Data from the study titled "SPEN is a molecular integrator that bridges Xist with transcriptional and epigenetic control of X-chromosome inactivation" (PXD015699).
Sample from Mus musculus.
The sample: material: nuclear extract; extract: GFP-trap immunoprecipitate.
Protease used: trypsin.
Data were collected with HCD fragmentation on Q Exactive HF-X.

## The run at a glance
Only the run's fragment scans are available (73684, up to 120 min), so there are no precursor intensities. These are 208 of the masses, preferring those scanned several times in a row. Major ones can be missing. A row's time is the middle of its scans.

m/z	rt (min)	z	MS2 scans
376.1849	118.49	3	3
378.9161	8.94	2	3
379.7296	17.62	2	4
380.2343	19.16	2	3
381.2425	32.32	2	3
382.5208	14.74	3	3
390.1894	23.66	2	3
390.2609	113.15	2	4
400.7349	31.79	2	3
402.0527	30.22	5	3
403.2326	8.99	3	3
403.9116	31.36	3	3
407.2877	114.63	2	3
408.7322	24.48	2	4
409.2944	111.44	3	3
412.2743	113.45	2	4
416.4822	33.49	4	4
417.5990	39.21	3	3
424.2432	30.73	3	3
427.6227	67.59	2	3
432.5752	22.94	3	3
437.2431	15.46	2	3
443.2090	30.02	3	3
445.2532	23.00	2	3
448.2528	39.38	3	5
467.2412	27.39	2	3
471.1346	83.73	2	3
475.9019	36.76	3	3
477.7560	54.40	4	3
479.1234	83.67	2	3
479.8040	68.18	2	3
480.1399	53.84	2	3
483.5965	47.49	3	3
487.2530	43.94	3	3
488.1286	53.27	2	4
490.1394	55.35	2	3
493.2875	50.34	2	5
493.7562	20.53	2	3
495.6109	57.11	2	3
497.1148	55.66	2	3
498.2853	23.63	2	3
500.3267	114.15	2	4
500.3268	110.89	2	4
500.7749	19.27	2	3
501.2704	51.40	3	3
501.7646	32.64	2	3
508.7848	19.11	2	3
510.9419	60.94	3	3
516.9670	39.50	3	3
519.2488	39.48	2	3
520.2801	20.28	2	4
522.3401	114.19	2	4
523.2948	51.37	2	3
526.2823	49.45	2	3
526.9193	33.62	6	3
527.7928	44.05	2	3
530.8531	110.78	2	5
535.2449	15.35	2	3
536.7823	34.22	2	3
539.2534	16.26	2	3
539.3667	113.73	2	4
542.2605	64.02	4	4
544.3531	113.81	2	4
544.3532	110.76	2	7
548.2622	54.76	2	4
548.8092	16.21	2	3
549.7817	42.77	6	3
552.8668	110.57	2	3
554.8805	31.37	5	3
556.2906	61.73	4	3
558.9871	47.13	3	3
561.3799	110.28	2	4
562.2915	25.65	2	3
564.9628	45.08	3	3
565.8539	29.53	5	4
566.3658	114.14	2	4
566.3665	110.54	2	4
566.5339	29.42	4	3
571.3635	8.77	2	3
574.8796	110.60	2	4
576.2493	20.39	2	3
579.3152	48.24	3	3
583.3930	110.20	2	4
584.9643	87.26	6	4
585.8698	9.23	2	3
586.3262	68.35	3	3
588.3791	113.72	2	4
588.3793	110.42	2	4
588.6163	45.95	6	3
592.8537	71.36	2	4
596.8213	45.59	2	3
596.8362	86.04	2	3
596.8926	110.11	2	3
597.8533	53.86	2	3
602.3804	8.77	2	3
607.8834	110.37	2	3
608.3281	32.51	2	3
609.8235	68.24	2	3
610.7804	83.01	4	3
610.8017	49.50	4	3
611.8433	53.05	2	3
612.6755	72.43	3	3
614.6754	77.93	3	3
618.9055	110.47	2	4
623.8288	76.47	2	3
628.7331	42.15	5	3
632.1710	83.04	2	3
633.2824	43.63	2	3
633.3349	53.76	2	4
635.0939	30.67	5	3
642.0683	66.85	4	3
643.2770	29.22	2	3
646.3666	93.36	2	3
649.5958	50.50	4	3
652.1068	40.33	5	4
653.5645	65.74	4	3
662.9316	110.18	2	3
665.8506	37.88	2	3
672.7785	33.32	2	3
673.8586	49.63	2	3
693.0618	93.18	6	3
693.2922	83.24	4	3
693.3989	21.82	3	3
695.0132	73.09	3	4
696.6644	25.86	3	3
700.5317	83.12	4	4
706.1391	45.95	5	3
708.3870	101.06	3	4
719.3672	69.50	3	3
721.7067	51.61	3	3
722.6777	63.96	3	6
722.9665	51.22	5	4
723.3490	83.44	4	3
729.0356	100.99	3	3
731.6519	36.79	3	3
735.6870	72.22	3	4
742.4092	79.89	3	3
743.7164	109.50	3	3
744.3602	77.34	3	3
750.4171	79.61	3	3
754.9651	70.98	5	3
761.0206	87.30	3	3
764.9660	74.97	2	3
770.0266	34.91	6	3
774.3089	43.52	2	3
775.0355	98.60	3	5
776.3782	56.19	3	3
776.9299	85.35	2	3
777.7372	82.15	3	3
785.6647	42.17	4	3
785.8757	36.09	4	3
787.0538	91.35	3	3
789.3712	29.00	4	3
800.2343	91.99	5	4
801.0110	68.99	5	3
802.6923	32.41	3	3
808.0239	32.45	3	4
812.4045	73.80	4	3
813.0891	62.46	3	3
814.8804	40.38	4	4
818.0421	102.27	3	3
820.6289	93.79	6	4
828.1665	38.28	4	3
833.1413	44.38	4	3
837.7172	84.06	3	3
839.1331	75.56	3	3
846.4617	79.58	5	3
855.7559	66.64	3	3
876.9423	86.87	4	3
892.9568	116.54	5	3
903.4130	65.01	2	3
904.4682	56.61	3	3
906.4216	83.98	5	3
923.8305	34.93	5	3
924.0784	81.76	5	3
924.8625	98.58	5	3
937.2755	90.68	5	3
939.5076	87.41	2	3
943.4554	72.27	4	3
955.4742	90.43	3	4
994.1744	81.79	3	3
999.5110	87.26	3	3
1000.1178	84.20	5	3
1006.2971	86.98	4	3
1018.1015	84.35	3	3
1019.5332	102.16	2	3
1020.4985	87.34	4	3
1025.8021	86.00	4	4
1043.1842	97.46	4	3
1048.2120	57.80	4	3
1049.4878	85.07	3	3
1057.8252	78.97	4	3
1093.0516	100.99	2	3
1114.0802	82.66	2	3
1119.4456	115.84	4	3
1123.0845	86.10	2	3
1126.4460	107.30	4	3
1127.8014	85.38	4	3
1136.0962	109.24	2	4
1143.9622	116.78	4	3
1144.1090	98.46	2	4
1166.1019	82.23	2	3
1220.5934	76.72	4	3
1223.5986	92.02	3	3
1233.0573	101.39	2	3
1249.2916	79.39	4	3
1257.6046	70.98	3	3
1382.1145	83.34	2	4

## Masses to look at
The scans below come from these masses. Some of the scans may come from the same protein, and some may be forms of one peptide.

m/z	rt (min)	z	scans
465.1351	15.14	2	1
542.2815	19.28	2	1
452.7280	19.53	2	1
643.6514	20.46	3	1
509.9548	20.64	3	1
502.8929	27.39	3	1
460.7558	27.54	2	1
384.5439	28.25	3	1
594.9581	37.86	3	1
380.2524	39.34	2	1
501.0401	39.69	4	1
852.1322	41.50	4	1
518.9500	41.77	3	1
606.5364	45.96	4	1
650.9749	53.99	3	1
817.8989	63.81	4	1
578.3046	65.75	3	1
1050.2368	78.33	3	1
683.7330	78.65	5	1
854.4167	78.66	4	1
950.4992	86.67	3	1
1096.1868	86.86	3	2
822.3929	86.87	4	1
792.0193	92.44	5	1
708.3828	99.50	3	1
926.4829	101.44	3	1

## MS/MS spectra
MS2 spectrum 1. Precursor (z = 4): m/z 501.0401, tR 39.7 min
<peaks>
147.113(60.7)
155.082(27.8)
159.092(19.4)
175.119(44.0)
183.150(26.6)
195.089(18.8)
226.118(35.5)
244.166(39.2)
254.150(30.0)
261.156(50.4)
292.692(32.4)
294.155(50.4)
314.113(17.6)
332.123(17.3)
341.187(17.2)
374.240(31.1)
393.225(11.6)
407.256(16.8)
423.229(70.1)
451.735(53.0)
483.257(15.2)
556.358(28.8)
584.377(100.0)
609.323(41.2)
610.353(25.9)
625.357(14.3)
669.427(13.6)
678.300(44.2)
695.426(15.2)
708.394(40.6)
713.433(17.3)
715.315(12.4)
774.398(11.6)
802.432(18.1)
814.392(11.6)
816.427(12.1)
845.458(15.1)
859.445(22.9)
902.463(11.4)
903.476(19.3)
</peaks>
Ion assignments: 147.113 (y_1), 261.156 (y_2), 374.240 (y_3), 244.166 (y_4^2), 584.377 (y_5), 292.692 (y_5^2), 610.353 (b_6), 254.150 (int. PGV)
Match: KPGVIDKFTSDTKPIINK
How sure: 0.90
Could also be: none found

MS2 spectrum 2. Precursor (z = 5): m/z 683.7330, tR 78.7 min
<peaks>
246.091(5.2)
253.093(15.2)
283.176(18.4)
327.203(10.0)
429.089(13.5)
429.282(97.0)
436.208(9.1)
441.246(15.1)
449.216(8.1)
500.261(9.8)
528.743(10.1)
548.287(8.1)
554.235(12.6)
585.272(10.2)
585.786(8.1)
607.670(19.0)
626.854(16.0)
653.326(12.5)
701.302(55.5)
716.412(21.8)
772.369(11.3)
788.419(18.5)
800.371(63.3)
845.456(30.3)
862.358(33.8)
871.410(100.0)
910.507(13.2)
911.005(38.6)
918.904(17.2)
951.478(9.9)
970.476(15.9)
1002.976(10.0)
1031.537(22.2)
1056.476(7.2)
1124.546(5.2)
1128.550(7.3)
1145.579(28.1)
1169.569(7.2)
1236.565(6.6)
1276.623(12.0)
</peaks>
Ion assignments: 429.282 (y_4), 716.412 (y_7), 845.456 (y_8), 1031.537 (y_9), 1145.579 (y_10), 1276.623 (y_11), 1002.976 (y_18^2), 253.093 (b_2), 554.235 (b_5), 701.302 (b_6), 800.371 (b_7), 871.410 (b_8), 436.208 (b_8^2), 970.476 (b_9), 1128.550 (y_10-NH3), 246.091 (int. MN), 283.176 (int. PGK), 327.203 (int. PTK), 441.246 (int. PTKN), 449.216 (int. PFGF), 548.287 (int. PFGFV), 653.326 (int. PTKNPD)
Match: DHPFGFVAVPTKNPDGTMNLMNWECAIPGKK
How sure: 0.90
Could also be: none found

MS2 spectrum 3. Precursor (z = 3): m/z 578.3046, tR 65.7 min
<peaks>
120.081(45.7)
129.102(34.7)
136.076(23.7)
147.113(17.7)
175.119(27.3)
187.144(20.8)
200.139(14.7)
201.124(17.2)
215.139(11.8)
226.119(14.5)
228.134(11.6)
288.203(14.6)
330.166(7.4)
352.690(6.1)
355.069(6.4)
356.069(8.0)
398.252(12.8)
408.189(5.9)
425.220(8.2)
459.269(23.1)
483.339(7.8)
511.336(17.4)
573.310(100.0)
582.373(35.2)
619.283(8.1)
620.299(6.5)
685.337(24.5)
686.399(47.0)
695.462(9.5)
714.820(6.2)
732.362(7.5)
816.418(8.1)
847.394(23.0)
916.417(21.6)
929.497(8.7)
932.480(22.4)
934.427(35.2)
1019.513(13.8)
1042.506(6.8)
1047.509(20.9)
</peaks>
Ion assignments: 175.119 (y_1), 288.203 (y_2), 459.269 (y_4), 573.310 (y_5), 686.399 (y_6), 619.283 (b_5), 732.362 (b_6), 847.394 (b_7), 934.427 (b_8), 1047.509 (b_9), 916.417 (b_8-H2O), 1019.513 (a_9), 200.139 (int. IN-CO), 201.124 (int. SL), 228.134 (int. IN), 120.081 (F immonium)
Match: FARDELDSLINGNIR
How sure: 0.99
Could also be: none found
Probably co-isolated: LRQLALETIDINKDPYFMK/4 at m/z 577.81, with 147.113 (y_1), 398.252 (b_3), 425.220 (y_3), 511.336 (b_4), 582.373 (b_5), 685.337 (y_5), 1042.506 (y_8)

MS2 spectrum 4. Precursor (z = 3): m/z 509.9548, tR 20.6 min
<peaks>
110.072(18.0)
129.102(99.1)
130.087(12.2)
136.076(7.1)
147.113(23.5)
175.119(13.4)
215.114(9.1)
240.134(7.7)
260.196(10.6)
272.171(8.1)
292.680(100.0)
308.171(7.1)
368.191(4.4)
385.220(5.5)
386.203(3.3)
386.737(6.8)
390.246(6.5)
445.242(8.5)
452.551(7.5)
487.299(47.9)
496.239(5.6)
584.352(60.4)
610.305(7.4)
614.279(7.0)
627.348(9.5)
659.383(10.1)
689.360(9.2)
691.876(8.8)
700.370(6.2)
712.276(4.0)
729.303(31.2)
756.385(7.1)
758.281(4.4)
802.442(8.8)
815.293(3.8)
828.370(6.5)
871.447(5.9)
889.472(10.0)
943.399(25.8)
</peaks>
Ion assignments: 147.113 (y_1), 659.383 (y_5), 386.737 (y_6^2), 385.220 (b_3), 627.348 (b_5), 756.385 (b_6), 129.102 (y_1-H2O), 130.087 (y_1-NH3), 386.203 (y_3-NH3), 240.134 (b_2-NH3), 368.191 (b_3-NH3)
Match: KQQLEELKQQQK
How sure: 0.99
Could also be: none found

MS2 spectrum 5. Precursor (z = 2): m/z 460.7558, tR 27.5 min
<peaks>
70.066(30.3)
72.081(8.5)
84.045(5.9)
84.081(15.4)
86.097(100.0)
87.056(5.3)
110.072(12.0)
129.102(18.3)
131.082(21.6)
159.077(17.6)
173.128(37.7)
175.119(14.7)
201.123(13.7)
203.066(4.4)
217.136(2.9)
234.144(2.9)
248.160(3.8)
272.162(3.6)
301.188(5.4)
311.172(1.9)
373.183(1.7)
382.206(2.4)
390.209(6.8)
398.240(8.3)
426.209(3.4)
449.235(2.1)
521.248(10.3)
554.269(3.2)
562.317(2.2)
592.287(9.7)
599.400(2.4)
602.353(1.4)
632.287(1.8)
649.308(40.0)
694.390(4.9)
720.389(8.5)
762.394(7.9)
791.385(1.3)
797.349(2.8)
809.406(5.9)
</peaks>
Ion assignments: 234.144 (y_2), 449.235 (y_4), 562.317 (y_5), 720.389 (y_7), 201.123 (b_2), 129.102 (y_1-H2O), 173.128 (a_2), 84.081 (K-NH3 immonium), 86.097 (L/I immonium), 87.056 (N immonium)
Match: SLSALNTSK
How sure: 0.95
Could also be: none found
Probably co-isolated: SALGAMSQR/2 at m/z 460.73, with 159.077 (b_2), 175.119 (y_1), 272.162 (b_3), 390.209 (y_3), 521.248 (y_4), 592.287 (y_5), 649.308 (y_6), 762.394 (y_7)

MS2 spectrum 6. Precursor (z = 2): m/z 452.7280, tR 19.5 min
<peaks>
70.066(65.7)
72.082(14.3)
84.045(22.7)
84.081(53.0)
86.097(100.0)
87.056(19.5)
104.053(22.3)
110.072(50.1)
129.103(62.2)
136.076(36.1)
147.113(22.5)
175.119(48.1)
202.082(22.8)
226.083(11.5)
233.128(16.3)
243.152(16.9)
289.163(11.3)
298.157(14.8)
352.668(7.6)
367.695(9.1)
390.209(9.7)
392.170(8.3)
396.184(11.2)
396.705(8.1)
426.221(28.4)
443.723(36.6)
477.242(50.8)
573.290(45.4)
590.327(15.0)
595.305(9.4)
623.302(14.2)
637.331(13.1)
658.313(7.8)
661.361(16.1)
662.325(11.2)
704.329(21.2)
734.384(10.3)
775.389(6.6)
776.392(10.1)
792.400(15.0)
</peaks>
Ion assignments: 175.119 (y_1), 390.209 (y_3), 477.242 (y_4), 590.327 (y_5), 661.361 (y_6), 776.392 (y_7), 226.083 (b_2-H2O), 443.723 (precursor-H2O^2), 84.045 (Q-NH3 immonium), 86.097 (L/I immonium)
Match: QDALSSQR
How sure: 0.99
Could also be: none found

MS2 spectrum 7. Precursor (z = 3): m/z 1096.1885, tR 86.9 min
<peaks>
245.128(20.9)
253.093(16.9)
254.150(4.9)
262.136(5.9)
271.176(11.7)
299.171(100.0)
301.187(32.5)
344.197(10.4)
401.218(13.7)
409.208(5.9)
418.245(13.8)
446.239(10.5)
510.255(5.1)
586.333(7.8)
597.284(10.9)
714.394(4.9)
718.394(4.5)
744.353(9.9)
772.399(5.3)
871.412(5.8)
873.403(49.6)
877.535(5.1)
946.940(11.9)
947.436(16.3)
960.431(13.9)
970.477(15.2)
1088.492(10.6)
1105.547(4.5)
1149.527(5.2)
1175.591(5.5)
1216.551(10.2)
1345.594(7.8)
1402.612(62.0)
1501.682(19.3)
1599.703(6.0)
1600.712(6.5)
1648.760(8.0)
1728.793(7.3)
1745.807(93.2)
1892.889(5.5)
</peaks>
Against scan 2, this peptide measures about 128.08 Da lighter. Shared peaks include that scan's b_2, b_8 and b_9.
Ion assignments: 301.187 (y_3), 253.093 (b_2), 871.412 (b_8), 970.477 (b_9), 947.436 (b_18-H2O^2)
Match: DHPFGFVAVPTKNPDGTMNLMNWECAIPGK
How sure: 0.60
Could also be: none of these, 0.40

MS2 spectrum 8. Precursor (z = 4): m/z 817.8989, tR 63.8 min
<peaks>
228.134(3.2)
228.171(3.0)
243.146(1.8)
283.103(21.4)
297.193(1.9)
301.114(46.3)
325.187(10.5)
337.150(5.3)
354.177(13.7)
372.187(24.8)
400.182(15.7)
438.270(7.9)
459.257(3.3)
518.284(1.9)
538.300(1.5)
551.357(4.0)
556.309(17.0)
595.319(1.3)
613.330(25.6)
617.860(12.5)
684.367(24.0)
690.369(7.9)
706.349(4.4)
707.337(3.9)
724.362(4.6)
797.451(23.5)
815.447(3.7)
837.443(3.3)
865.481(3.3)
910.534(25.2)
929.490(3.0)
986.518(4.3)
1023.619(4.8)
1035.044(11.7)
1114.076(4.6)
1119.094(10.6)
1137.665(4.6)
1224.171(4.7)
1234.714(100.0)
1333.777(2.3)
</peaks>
Ion assignments: none made
Match: unidentified

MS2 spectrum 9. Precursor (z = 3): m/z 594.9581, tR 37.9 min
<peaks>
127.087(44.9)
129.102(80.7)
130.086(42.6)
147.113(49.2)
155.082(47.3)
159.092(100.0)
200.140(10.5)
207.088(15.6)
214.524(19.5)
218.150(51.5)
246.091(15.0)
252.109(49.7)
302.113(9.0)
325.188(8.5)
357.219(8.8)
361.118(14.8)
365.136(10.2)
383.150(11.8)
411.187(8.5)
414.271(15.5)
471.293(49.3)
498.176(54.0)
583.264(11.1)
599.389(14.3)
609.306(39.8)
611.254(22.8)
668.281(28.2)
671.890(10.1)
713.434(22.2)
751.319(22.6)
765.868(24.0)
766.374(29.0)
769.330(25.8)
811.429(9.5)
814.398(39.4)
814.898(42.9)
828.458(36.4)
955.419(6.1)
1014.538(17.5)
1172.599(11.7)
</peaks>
Ion assignments: 147.113 (y_1), 218.150 (y_2), 414.271 (y_4), 471.293 (y_5), 599.389 (y_6), 713.434 (y_7), 357.219 (y_7^2), 828.458 (y_8), 1014.538 (y_9), 1172.599 (y_11), 252.109 (b_2), 383.150 (b_3), 498.176 (b_4), 668.281 (b_6), 769.330 (b_7), 955.419 (b_8), 129.102 (y_1-H2O), 130.086 (y_1-NH3), 200.140 (y_2-H2O), 811.429 (y_8-NH3), 814.398 (y_15-H2O^2), 814.898 (y_15-NH3^2), 365.136 (b_3-H2O), 751.319 (b_7-H2O), 127.087 (int. GP-CO), 155.082 (int. GP), 246.091 (int. NM), 302.113 (int. WD), 325.188 (int. GPVA), 361.118 (int. NMD), 159.092 (W immonium)
Match: HNMDIGTWDNKGPVAK
How sure: 0.99
Could also be: none found

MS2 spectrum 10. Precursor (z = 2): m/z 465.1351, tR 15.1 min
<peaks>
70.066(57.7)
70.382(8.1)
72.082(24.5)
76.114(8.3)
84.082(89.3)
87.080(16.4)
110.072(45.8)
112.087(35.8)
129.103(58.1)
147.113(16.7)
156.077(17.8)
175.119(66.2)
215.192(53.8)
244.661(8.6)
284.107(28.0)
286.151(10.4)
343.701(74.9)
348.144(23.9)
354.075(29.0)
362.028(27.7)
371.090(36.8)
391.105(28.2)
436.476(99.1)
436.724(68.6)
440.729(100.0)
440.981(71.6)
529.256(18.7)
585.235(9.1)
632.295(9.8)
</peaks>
Ion assignments: none made
Match: none found

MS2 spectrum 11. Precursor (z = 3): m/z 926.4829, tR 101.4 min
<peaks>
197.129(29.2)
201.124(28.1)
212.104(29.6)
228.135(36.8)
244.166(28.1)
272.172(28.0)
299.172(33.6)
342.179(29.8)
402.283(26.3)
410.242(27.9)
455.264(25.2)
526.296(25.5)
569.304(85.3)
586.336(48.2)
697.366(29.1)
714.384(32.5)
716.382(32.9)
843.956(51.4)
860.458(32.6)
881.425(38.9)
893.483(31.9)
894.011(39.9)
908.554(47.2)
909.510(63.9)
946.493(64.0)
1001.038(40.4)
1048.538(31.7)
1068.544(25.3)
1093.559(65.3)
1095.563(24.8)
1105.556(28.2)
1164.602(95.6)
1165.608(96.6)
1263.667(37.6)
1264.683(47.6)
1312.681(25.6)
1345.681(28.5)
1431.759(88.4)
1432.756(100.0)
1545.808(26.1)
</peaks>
Ion assignments: 402.283 (y_3), 946.493 (y_8), 1093.559 (y_9), 1164.602 (y_10), 1263.667 (y_11), 1431.759 (y_13), 716.382 (y_13^2), 1545.808 (y_14), 455.264 (b_5), 1345.681 (b_12), 299.172 (int. NAL), 342.179 (int. GVNA), 1165.608 (y_10 iso1), 1432.756 (y_13 iso1)
Match: IGVNALNFWCLNPAVAFSDINDKVR picked at isotope +1
How sure: 0.90
Could also be: none found

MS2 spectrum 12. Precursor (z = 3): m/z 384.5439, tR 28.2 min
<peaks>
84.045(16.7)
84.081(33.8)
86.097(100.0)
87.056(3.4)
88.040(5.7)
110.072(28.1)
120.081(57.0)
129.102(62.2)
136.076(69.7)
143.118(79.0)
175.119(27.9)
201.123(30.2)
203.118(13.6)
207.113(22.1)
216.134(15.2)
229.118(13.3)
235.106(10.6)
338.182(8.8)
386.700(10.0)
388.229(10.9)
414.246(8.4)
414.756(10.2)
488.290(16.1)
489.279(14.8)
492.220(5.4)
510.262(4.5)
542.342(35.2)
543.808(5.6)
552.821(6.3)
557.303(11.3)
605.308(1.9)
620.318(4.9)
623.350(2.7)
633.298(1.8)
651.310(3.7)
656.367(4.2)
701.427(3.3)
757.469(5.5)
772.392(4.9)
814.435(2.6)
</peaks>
Ion assignments: 175.119 (y_1), 388.229 (y_3), 814.435 (y_7), 201.123 (b_2), 338.182 (b_3), 651.310 (b_6), 633.298 (b_6-H2O), 86.097 (L/I immonium), 87.056 (N immonium), 88.040 (D immonium), 110.072 (H immonium)
Match: TVHPTDLNVR
How sure: 0.95
Could also be: none found

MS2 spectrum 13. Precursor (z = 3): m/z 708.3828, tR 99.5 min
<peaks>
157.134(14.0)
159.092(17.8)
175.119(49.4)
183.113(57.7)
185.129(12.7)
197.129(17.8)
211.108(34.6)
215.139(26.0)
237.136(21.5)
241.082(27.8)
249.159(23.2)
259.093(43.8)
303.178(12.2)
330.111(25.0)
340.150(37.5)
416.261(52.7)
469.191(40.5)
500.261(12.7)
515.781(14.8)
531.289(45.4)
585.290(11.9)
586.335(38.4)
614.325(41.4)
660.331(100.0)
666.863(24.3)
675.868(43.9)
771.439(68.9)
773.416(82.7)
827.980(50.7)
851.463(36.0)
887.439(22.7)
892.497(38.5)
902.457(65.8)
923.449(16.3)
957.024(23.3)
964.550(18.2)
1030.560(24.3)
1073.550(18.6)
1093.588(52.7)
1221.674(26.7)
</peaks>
Ion assignments: 175.119 (y_1), 303.178 (y_2), 416.261 (y_3), 531.289 (y_4), 660.331 (y_5), 773.416 (y_6), 902.457 (y_7), 1030.560 (y_8), 515.781 (y_8^2), 771.439 (y_12^2), 827.980 (y_13^2), 892.497 (y_14^2), 957.024 (y_15^2), 211.108 (b_2), 340.150 (b_3), 469.191 (b_4), 851.463 (b_7), 964.550 (b_8), 1093.588 (b_9), 1221.674 (b_10), 675.868 (b_11^2), 666.863 (b_11-H2O^2), 183.113 (a_2), 241.082 (int. EE-H2O), 259.093 (int. EE)
Match: (-17.03)-QVEEILRLEKEIEDLQR
How sure: 0.99
Could also be: none found

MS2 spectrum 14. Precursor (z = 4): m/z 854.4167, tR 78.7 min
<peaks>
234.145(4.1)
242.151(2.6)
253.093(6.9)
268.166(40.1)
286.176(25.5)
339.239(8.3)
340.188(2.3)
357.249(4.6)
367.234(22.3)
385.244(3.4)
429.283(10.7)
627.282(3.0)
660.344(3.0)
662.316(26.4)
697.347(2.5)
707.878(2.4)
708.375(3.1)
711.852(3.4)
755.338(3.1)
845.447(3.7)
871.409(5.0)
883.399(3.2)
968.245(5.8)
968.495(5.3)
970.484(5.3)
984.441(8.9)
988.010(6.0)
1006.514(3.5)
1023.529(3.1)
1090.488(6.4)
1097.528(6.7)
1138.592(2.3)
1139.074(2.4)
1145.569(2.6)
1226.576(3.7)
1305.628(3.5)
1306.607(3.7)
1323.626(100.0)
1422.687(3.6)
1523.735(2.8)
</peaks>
Same neutral mass as scan 2, at another charge and at about the same time. Shared peaks include scan 2's b_2, b_8, b_9, y_4, y_8 and y_10.
Ion assignments: 429.283 (y_4), 845.447 (y_8), 1145.569 (y_10), 253.093 (b_2), 871.409 (b_8), 970.484 (b_9), 1422.687 (y_26-NH3^2), 697.347 (b_13-NH3^2)
Match: DHPFGFVAVPTKNPDGTMNLMNWECAIPGKK
How sure: 0.60
Could also be: none of these, 0.40

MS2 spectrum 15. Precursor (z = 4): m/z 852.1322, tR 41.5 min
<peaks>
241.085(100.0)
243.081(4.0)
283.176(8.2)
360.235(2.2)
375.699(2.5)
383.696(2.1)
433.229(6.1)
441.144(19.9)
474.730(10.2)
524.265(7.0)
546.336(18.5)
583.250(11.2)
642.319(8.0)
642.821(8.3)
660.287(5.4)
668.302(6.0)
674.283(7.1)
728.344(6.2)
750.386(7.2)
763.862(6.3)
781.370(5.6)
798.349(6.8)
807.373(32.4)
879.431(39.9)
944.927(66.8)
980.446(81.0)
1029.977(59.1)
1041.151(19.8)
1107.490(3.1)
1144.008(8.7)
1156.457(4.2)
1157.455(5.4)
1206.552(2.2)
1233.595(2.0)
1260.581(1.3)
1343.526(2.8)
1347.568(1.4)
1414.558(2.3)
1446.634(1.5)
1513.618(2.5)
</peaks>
Ion assignments: none made
Match: no confident match

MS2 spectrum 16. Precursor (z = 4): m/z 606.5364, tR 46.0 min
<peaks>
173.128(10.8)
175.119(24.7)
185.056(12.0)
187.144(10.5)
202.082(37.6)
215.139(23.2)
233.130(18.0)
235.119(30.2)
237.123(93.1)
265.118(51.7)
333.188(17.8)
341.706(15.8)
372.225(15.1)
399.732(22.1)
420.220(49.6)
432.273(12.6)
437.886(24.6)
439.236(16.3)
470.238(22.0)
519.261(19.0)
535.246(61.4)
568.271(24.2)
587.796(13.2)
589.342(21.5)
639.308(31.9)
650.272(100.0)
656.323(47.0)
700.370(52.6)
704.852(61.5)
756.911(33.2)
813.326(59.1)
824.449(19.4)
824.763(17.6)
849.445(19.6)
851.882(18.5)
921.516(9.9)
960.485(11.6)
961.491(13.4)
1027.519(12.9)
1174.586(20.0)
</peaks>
Ion assignments: none made
Match: unidentified

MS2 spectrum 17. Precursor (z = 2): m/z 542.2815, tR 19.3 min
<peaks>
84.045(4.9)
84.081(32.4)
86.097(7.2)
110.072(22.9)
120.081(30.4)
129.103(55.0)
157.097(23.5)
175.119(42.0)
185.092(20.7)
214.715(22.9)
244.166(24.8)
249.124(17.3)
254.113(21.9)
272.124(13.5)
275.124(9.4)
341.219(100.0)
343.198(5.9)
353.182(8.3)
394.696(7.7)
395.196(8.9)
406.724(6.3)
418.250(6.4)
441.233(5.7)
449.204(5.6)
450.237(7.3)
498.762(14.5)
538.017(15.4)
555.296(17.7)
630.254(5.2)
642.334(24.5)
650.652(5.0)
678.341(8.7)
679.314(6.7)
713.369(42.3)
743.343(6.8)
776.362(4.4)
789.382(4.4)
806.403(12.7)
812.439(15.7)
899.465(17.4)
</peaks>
Ion assignments: 175.119 (y_1), 555.296 (y_5), 642.334 (y_6), 713.369 (y_7), 812.439 (y_8), 406.724 (y_8^2), 899.465 (y_9), 450.237 (y_9^2), 498.762 (y_10^2), 185.092 (b_2), 272.124 (b_3), 441.233 (y_9-H2O^2), 254.113 (b_3-H2O), 353.182 (b_4-H2O), 157.097 (a_2), 110.072 (H immonium)
Match: SPSVASHGVSR
How sure: 0.99
Could also be: none found

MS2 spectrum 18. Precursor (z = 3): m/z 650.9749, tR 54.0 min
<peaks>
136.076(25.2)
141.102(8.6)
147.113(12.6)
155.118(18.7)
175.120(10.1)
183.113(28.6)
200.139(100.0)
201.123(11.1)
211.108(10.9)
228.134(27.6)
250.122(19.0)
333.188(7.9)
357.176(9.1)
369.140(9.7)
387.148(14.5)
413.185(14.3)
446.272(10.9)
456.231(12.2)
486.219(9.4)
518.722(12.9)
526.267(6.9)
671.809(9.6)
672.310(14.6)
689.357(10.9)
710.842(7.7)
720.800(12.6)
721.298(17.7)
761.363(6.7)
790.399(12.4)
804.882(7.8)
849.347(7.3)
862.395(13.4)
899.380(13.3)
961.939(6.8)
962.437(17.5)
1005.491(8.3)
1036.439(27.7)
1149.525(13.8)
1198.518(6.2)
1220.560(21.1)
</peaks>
Ion assignments: 147.113 (y_1), 250.122 (y_2), 413.185 (y_3), 526.267 (y_4), 899.380 (y_7), 1036.439 (y_8), 518.722 (y_8^2), 1149.525 (y_9), 1220.560 (y_10), 710.842 (y_12^2), 761.363 (y_13^2), 804.882 (y_14^2), 862.395 (y_15^2), 228.134 (b_2), 211.108 (b_2-NH3), 200.139 (a_2), 183.113 (int. TV-H2O), 201.123 (int. TV), 136.076 (Y immonium)
Match: NLDSTTVAIHDEEIYCK
How sure: 0.99
Could also be: none found
Probably co-isolated: SAQEHQGMASGLEGTARPNILVSQTNELASR/5 at m/z 651.33, with 175.120 (y_1), 333.188 (y_3), 446.272 (y_4), 689.357 (y_6), 790.399 (y_7), 1005.491 (y_9)

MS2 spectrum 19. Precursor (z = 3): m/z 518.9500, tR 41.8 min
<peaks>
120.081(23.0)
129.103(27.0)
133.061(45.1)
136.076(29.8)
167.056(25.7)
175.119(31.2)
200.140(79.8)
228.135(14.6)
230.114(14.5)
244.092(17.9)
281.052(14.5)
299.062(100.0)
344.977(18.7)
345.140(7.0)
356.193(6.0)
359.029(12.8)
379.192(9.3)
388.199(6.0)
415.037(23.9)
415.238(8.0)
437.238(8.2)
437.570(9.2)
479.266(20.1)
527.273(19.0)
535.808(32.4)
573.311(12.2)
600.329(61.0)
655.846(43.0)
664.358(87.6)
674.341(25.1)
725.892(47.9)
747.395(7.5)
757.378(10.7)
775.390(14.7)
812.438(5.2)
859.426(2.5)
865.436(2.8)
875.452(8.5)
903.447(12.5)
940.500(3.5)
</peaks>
Ion assignments: 175.119 (y_1), 415.238 (y_7^2), 479.266 (y_8^2), 535.808 (y_9^2), 600.329 (y_10^2), 664.358 (y_11^2), 228.135 (b_2), 356.193 (b_3), 812.438 (y_7-NH3), 940.500 (y_8-NH3), 655.846 (y_11-NH3^2), 200.140 (a_2)
Match: NLQEIQQAGERLR
How sure: 0.99
Could also be: none found

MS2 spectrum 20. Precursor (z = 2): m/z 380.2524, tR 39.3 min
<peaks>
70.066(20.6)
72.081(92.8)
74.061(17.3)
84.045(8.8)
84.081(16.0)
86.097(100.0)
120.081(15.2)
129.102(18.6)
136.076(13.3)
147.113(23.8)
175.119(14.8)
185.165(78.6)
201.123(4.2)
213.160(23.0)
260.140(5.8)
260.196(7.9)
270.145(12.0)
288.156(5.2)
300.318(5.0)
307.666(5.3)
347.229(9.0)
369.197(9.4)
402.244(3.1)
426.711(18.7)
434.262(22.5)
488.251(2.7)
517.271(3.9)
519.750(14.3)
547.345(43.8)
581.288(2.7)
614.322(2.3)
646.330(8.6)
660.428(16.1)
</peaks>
Ion assignments: 147.113 (y_1), 260.196 (y_2), 347.229 (y_3), 434.262 (y_4), 547.345 (y_5), 660.428 (y_6), 213.160 (b_2), 129.102 (y_1-H2O), 185.165 (a_2), 201.123 (int. IS), 270.145 (int. ISS-H2O), 288.156 (int. ISS), 72.081 (V immonium), 84.081 (K-NH3 immonium), 86.097 (L/I immonium)
Match: VLISSLK
How sure: 0.98
Could also be: none found

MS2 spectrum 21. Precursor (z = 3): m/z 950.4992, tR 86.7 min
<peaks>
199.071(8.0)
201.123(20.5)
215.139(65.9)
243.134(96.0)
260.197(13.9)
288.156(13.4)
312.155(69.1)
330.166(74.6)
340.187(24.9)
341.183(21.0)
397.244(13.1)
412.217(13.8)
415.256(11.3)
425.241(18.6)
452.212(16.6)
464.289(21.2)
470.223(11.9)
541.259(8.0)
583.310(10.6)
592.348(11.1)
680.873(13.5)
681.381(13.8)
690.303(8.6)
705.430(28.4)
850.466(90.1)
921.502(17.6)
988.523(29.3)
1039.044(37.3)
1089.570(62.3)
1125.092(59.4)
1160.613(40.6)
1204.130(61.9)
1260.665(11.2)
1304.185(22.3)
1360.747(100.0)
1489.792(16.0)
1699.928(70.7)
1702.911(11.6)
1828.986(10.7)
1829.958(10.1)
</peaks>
Ion assignments: 260.197 (y_2), 464.289 (y_4), 592.348 (y_5), 705.430 (y_6), 921.502 (y_8), 1360.747 (y_12), 680.873 (y_12^2), 1489.792 (y_13), 1699.928 (y_15), 850.466 (y_15^2), 1828.986 (y_16), 988.523 (y_17^2), 1039.044 (y_18^2), 1089.570 (y_19^2), 1125.092 (y_20^2), 1160.613 (y_21^2), 1204.130 (y_22^2), 1260.665 (y_23^2), 1304.185 (y_24^2), 243.134 (b_2), 330.166 (b_3), 312.155 (b_3-H2O), 425.241 (b_4-H2O), 583.310 (b_6-H2O), 215.139 (a_2), 201.123 (int. SL), 288.156 (int. SLS), 340.187 (int. EPL), 681.381 (y_12^2 iso1)
Match: LESLSAATTFEPLEPVKDTDIQGFLK
How sure: 0.99
Could also be: none found

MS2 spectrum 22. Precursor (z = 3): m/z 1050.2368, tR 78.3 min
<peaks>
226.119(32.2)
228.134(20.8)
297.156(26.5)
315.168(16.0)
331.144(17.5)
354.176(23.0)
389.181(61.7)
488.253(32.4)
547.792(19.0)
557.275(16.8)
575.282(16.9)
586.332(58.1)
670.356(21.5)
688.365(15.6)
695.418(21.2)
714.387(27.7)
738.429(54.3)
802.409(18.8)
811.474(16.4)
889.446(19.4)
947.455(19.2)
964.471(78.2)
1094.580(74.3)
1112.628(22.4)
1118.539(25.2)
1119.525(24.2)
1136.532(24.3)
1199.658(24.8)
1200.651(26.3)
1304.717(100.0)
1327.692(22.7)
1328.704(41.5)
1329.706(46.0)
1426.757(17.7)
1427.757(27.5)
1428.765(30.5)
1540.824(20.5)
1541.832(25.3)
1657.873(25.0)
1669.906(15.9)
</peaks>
Ion assignments: 738.429 (y_7), 1094.580 (y_10), 547.792 (y_10^2), 1304.717 (y_12), 1657.873 (y_16), 1327.692 (y_26^2), 695.418 (b_7), 226.119 (int. GPA), 297.156 (int. AQP), 315.168 (int. VSQ), 354.176 (int. GPAQ)
Match: VVAQPSLPAVSQQSVGPAQPLPQMPAGPQIR
How sure: 0.60
Could also be: none of these, 0.40

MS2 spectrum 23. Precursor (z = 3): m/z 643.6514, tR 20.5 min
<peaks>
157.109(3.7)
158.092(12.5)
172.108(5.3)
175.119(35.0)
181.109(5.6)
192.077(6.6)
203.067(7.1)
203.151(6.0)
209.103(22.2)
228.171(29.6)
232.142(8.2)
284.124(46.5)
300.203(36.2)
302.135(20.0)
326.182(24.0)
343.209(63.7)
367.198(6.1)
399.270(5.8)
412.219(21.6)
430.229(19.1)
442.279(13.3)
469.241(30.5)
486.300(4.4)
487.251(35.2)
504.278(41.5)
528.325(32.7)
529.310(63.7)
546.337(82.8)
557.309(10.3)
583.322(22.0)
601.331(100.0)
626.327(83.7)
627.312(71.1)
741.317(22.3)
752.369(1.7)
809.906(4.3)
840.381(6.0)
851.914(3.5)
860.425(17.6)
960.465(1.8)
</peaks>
Ion assignments: none made
Match: unidentified

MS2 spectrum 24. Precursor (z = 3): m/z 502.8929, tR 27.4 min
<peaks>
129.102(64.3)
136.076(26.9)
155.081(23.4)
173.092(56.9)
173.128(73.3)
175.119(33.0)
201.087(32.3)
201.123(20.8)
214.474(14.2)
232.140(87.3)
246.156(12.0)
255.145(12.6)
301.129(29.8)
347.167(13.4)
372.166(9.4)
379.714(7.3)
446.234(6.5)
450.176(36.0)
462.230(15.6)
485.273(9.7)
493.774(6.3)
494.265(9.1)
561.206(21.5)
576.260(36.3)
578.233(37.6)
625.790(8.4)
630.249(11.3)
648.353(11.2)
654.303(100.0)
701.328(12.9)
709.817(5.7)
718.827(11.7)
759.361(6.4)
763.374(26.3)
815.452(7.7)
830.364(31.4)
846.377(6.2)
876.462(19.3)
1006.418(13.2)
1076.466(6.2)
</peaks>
Ion assignments: 175.119 (y_1), 232.140 (y_2), 347.167 (y_3), 450.176 (y_4), 578.233 (y_5), 1006.418 (y_9), 201.123 (b_2), 701.328 (b_6), 830.364 (b_7), 561.206 (y_5-NH3), 173.128 (a_2), 173.092 (int. AE-CO), 201.087 (int. AE), 301.129 (int. YH), 372.166 (int. YHA), 136.076 (Y immonium)
Match: TVYHAEEVQCDGR
How sure: 0.99
Could also be: none found
Probably co-isolated: KLDQTIMR/2 at m/z 502.78, with 485.273 (b_4), 648.353 (y_5), 763.374 (y_6), 876.462 (y_7)

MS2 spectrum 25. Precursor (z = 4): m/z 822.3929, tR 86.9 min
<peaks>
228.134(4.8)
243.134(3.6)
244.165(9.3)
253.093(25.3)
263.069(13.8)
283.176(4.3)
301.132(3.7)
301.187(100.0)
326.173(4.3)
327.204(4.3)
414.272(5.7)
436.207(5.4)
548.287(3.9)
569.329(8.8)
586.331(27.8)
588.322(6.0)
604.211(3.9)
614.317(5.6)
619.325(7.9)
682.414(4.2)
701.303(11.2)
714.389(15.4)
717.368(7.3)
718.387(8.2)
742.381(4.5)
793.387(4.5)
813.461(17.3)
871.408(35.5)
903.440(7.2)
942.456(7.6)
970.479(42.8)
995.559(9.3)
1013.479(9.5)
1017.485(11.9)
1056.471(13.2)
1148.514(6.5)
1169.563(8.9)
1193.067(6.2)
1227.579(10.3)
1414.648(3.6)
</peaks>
Compared with scan 2, the neutral mass is about 128.09 Da lighter. Recurring here: that scan's b_2, b_6, b_8, b_8^2 and b_9. Shifted by that mass: that scan's y_7 to 588.322 (y_6 here), y_8 to 717.368 (y_7 here), y_9 to 903.440 (y_8 here), y_10 to 1017.485 (y_9 here), y_11 to 1148.514 (y_10 here).
Ion assignments: 301.187 (y_3), 414.272 (y_4), 588.322 (y_6), 717.368 (y_7), 903.440 (y_8), 1017.485 (y_9), 1148.514 (y_10), 253.093 (b_2), 701.303 (b_6), 871.408 (b_8), 436.207 (b_8^2), 970.479 (b_9), 1013.479 (b_19^2), 283.176 (y_3-H2O), 228.134 (int. NL), 301.132 (int. NW), 327.204 (int. PTK), 548.287 (int. PFGFV), 619.325 (int. PFGFVA)
Match: DHPFGFVAVPTKNPDGTMNLMNWECAIPGK
How sure: 0.90
Could also be: none found

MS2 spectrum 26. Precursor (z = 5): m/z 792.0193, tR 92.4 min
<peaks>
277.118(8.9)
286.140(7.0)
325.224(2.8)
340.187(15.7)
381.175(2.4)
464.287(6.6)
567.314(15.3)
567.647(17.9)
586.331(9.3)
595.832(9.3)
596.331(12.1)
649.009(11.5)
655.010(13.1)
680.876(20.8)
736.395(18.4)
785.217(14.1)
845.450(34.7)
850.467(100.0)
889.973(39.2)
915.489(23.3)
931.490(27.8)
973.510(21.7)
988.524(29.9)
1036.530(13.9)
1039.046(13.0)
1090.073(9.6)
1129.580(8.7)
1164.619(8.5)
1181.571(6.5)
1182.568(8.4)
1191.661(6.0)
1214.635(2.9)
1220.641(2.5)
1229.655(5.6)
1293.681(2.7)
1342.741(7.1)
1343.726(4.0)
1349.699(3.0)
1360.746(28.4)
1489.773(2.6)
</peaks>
Compared with scan 21, this peptide measures about 1106.58 Da heavier. Recurring here: scan 21's y_4, y_12, y_12^2, y_15^2, y_17^2 and y_18^2.
Ion assignments: 464.287 (y_4), 1036.530 (y_9), 1164.619 (y_10), 1360.746 (y_12), 680.876 (y_12^2), 850.467 (y_15^2), 567.314 (y_15^3), 988.524 (y_17^2), 1039.046 (y_18^2), 286.140 (b_3), 736.395 (b_7), 889.973 (b_17^2), 931.490 (b_26^3), 1342.741 (y_12-H2O), 1343.726 (y_12-NH3), 845.450 (b_16-H2O^2), 277.118 (int. FE), 325.224 (int. PVK), 340.187 (int. EPL), 567.647 (y_15^3 iso1)
Match: GLDISHISQRLESLSAATTFEPLEPVKDTDIQGFLK
How sure: 0.90
Could also be: none found

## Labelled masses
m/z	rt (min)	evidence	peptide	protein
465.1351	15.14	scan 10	unknown	-
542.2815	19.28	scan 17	SPSVASHGVSR	Brip1
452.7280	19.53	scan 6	QDALSSQR	Rbm7
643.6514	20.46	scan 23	unknown	-
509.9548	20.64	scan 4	KQQLEELKQQQK	Gnl3
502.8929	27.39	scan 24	TVYHAEEVQCDGR	Csrp2
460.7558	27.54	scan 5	SLSALNTSK	Znf654
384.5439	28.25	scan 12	TVHPTDLNVR	Znf654
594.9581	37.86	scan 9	HNMDIGTWDNKGPVAK	Ythdf2
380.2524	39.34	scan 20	VLISSLK	Cpsf7 (or a close relative)
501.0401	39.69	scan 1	KPGVIDKFTSDTKPIINK	Nup93
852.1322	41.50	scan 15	unknown	-
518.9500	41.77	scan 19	NLQEIQQAGERLR	Nup93
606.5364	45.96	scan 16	unknown	-
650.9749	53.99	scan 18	NLDSTTVAIHDEEIYCK	Csrp2
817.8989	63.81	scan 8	unknown	-
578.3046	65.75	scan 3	FARDELDSLINGNIR	Brip1
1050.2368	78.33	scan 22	VVAQPSLPAVSQQSVGPAQPLPQMPAGPQIR (uncertain)	Nfrkb, if the peptide is right
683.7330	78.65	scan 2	DHPFGFVAVPTKNPDGTMNLMNWECAIPGKK	Ube2i
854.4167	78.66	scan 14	DHPFGFVAVPTKNPDGTMNLMNWECAIPGKK (uncertain)	Ube2i, if the peptide is right
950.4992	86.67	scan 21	LESLSAATTFEPLEPVKDTDIQGFLK	Nup93
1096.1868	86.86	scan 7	DHPFGFVAVPTKNPDGTMNLMNWECAIPGK (uncertain)	Ube2i, if the peptide is right
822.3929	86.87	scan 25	DHPFGFVAVPTKNPDGTMNLMNWECAIPGK	Ube2i
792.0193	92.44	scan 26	GLDISHISQRLESLSAATTFEPLEPVKDTDIQGFLK	Nup93
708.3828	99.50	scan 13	(-17.03)-QVEEILRLEKEIEDLQR	Myo10
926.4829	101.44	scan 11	IGVNALNFWCLNPAVAFSDINDKVR picked at isotope +1	Brip1

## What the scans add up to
- Scans 1, 19, 21 and 26: 4 peptides of Nuclear pore complex protein Nup93 (Nup93, Q8BJ71). These scans cover residues 32-44, 68-103 and 594-611 of its 819 residues.
- Scans 2 and 25: 2 peptides of SUMO-conjugating enzyme UBC9 (Ube2i, P63280). These scans cover residues 19-49 of its 158 residues. Scans 7 and 14 may belong here too.
- Scans 3, 11 and 17: 3 peptides of Fanconi anemia group J protein homolog (Brip1, Q5SXJ3). These scans cover residues 420-434, 587-611 and 956-966 of its 1174 residues.
- Scans 5 and 12: 2 peptides of Zinc finger protein 654 (Znf654, Q9DAU9). These scans cover residues 523-531 and 761-770 of its 1112 residues.
- Scans 18 and 24: 2 peptides of Cysteine and glycine-rich protein 2 (Csrp2, P97314). These scans cover residues 16-28 and 43-59 of its 193 residues.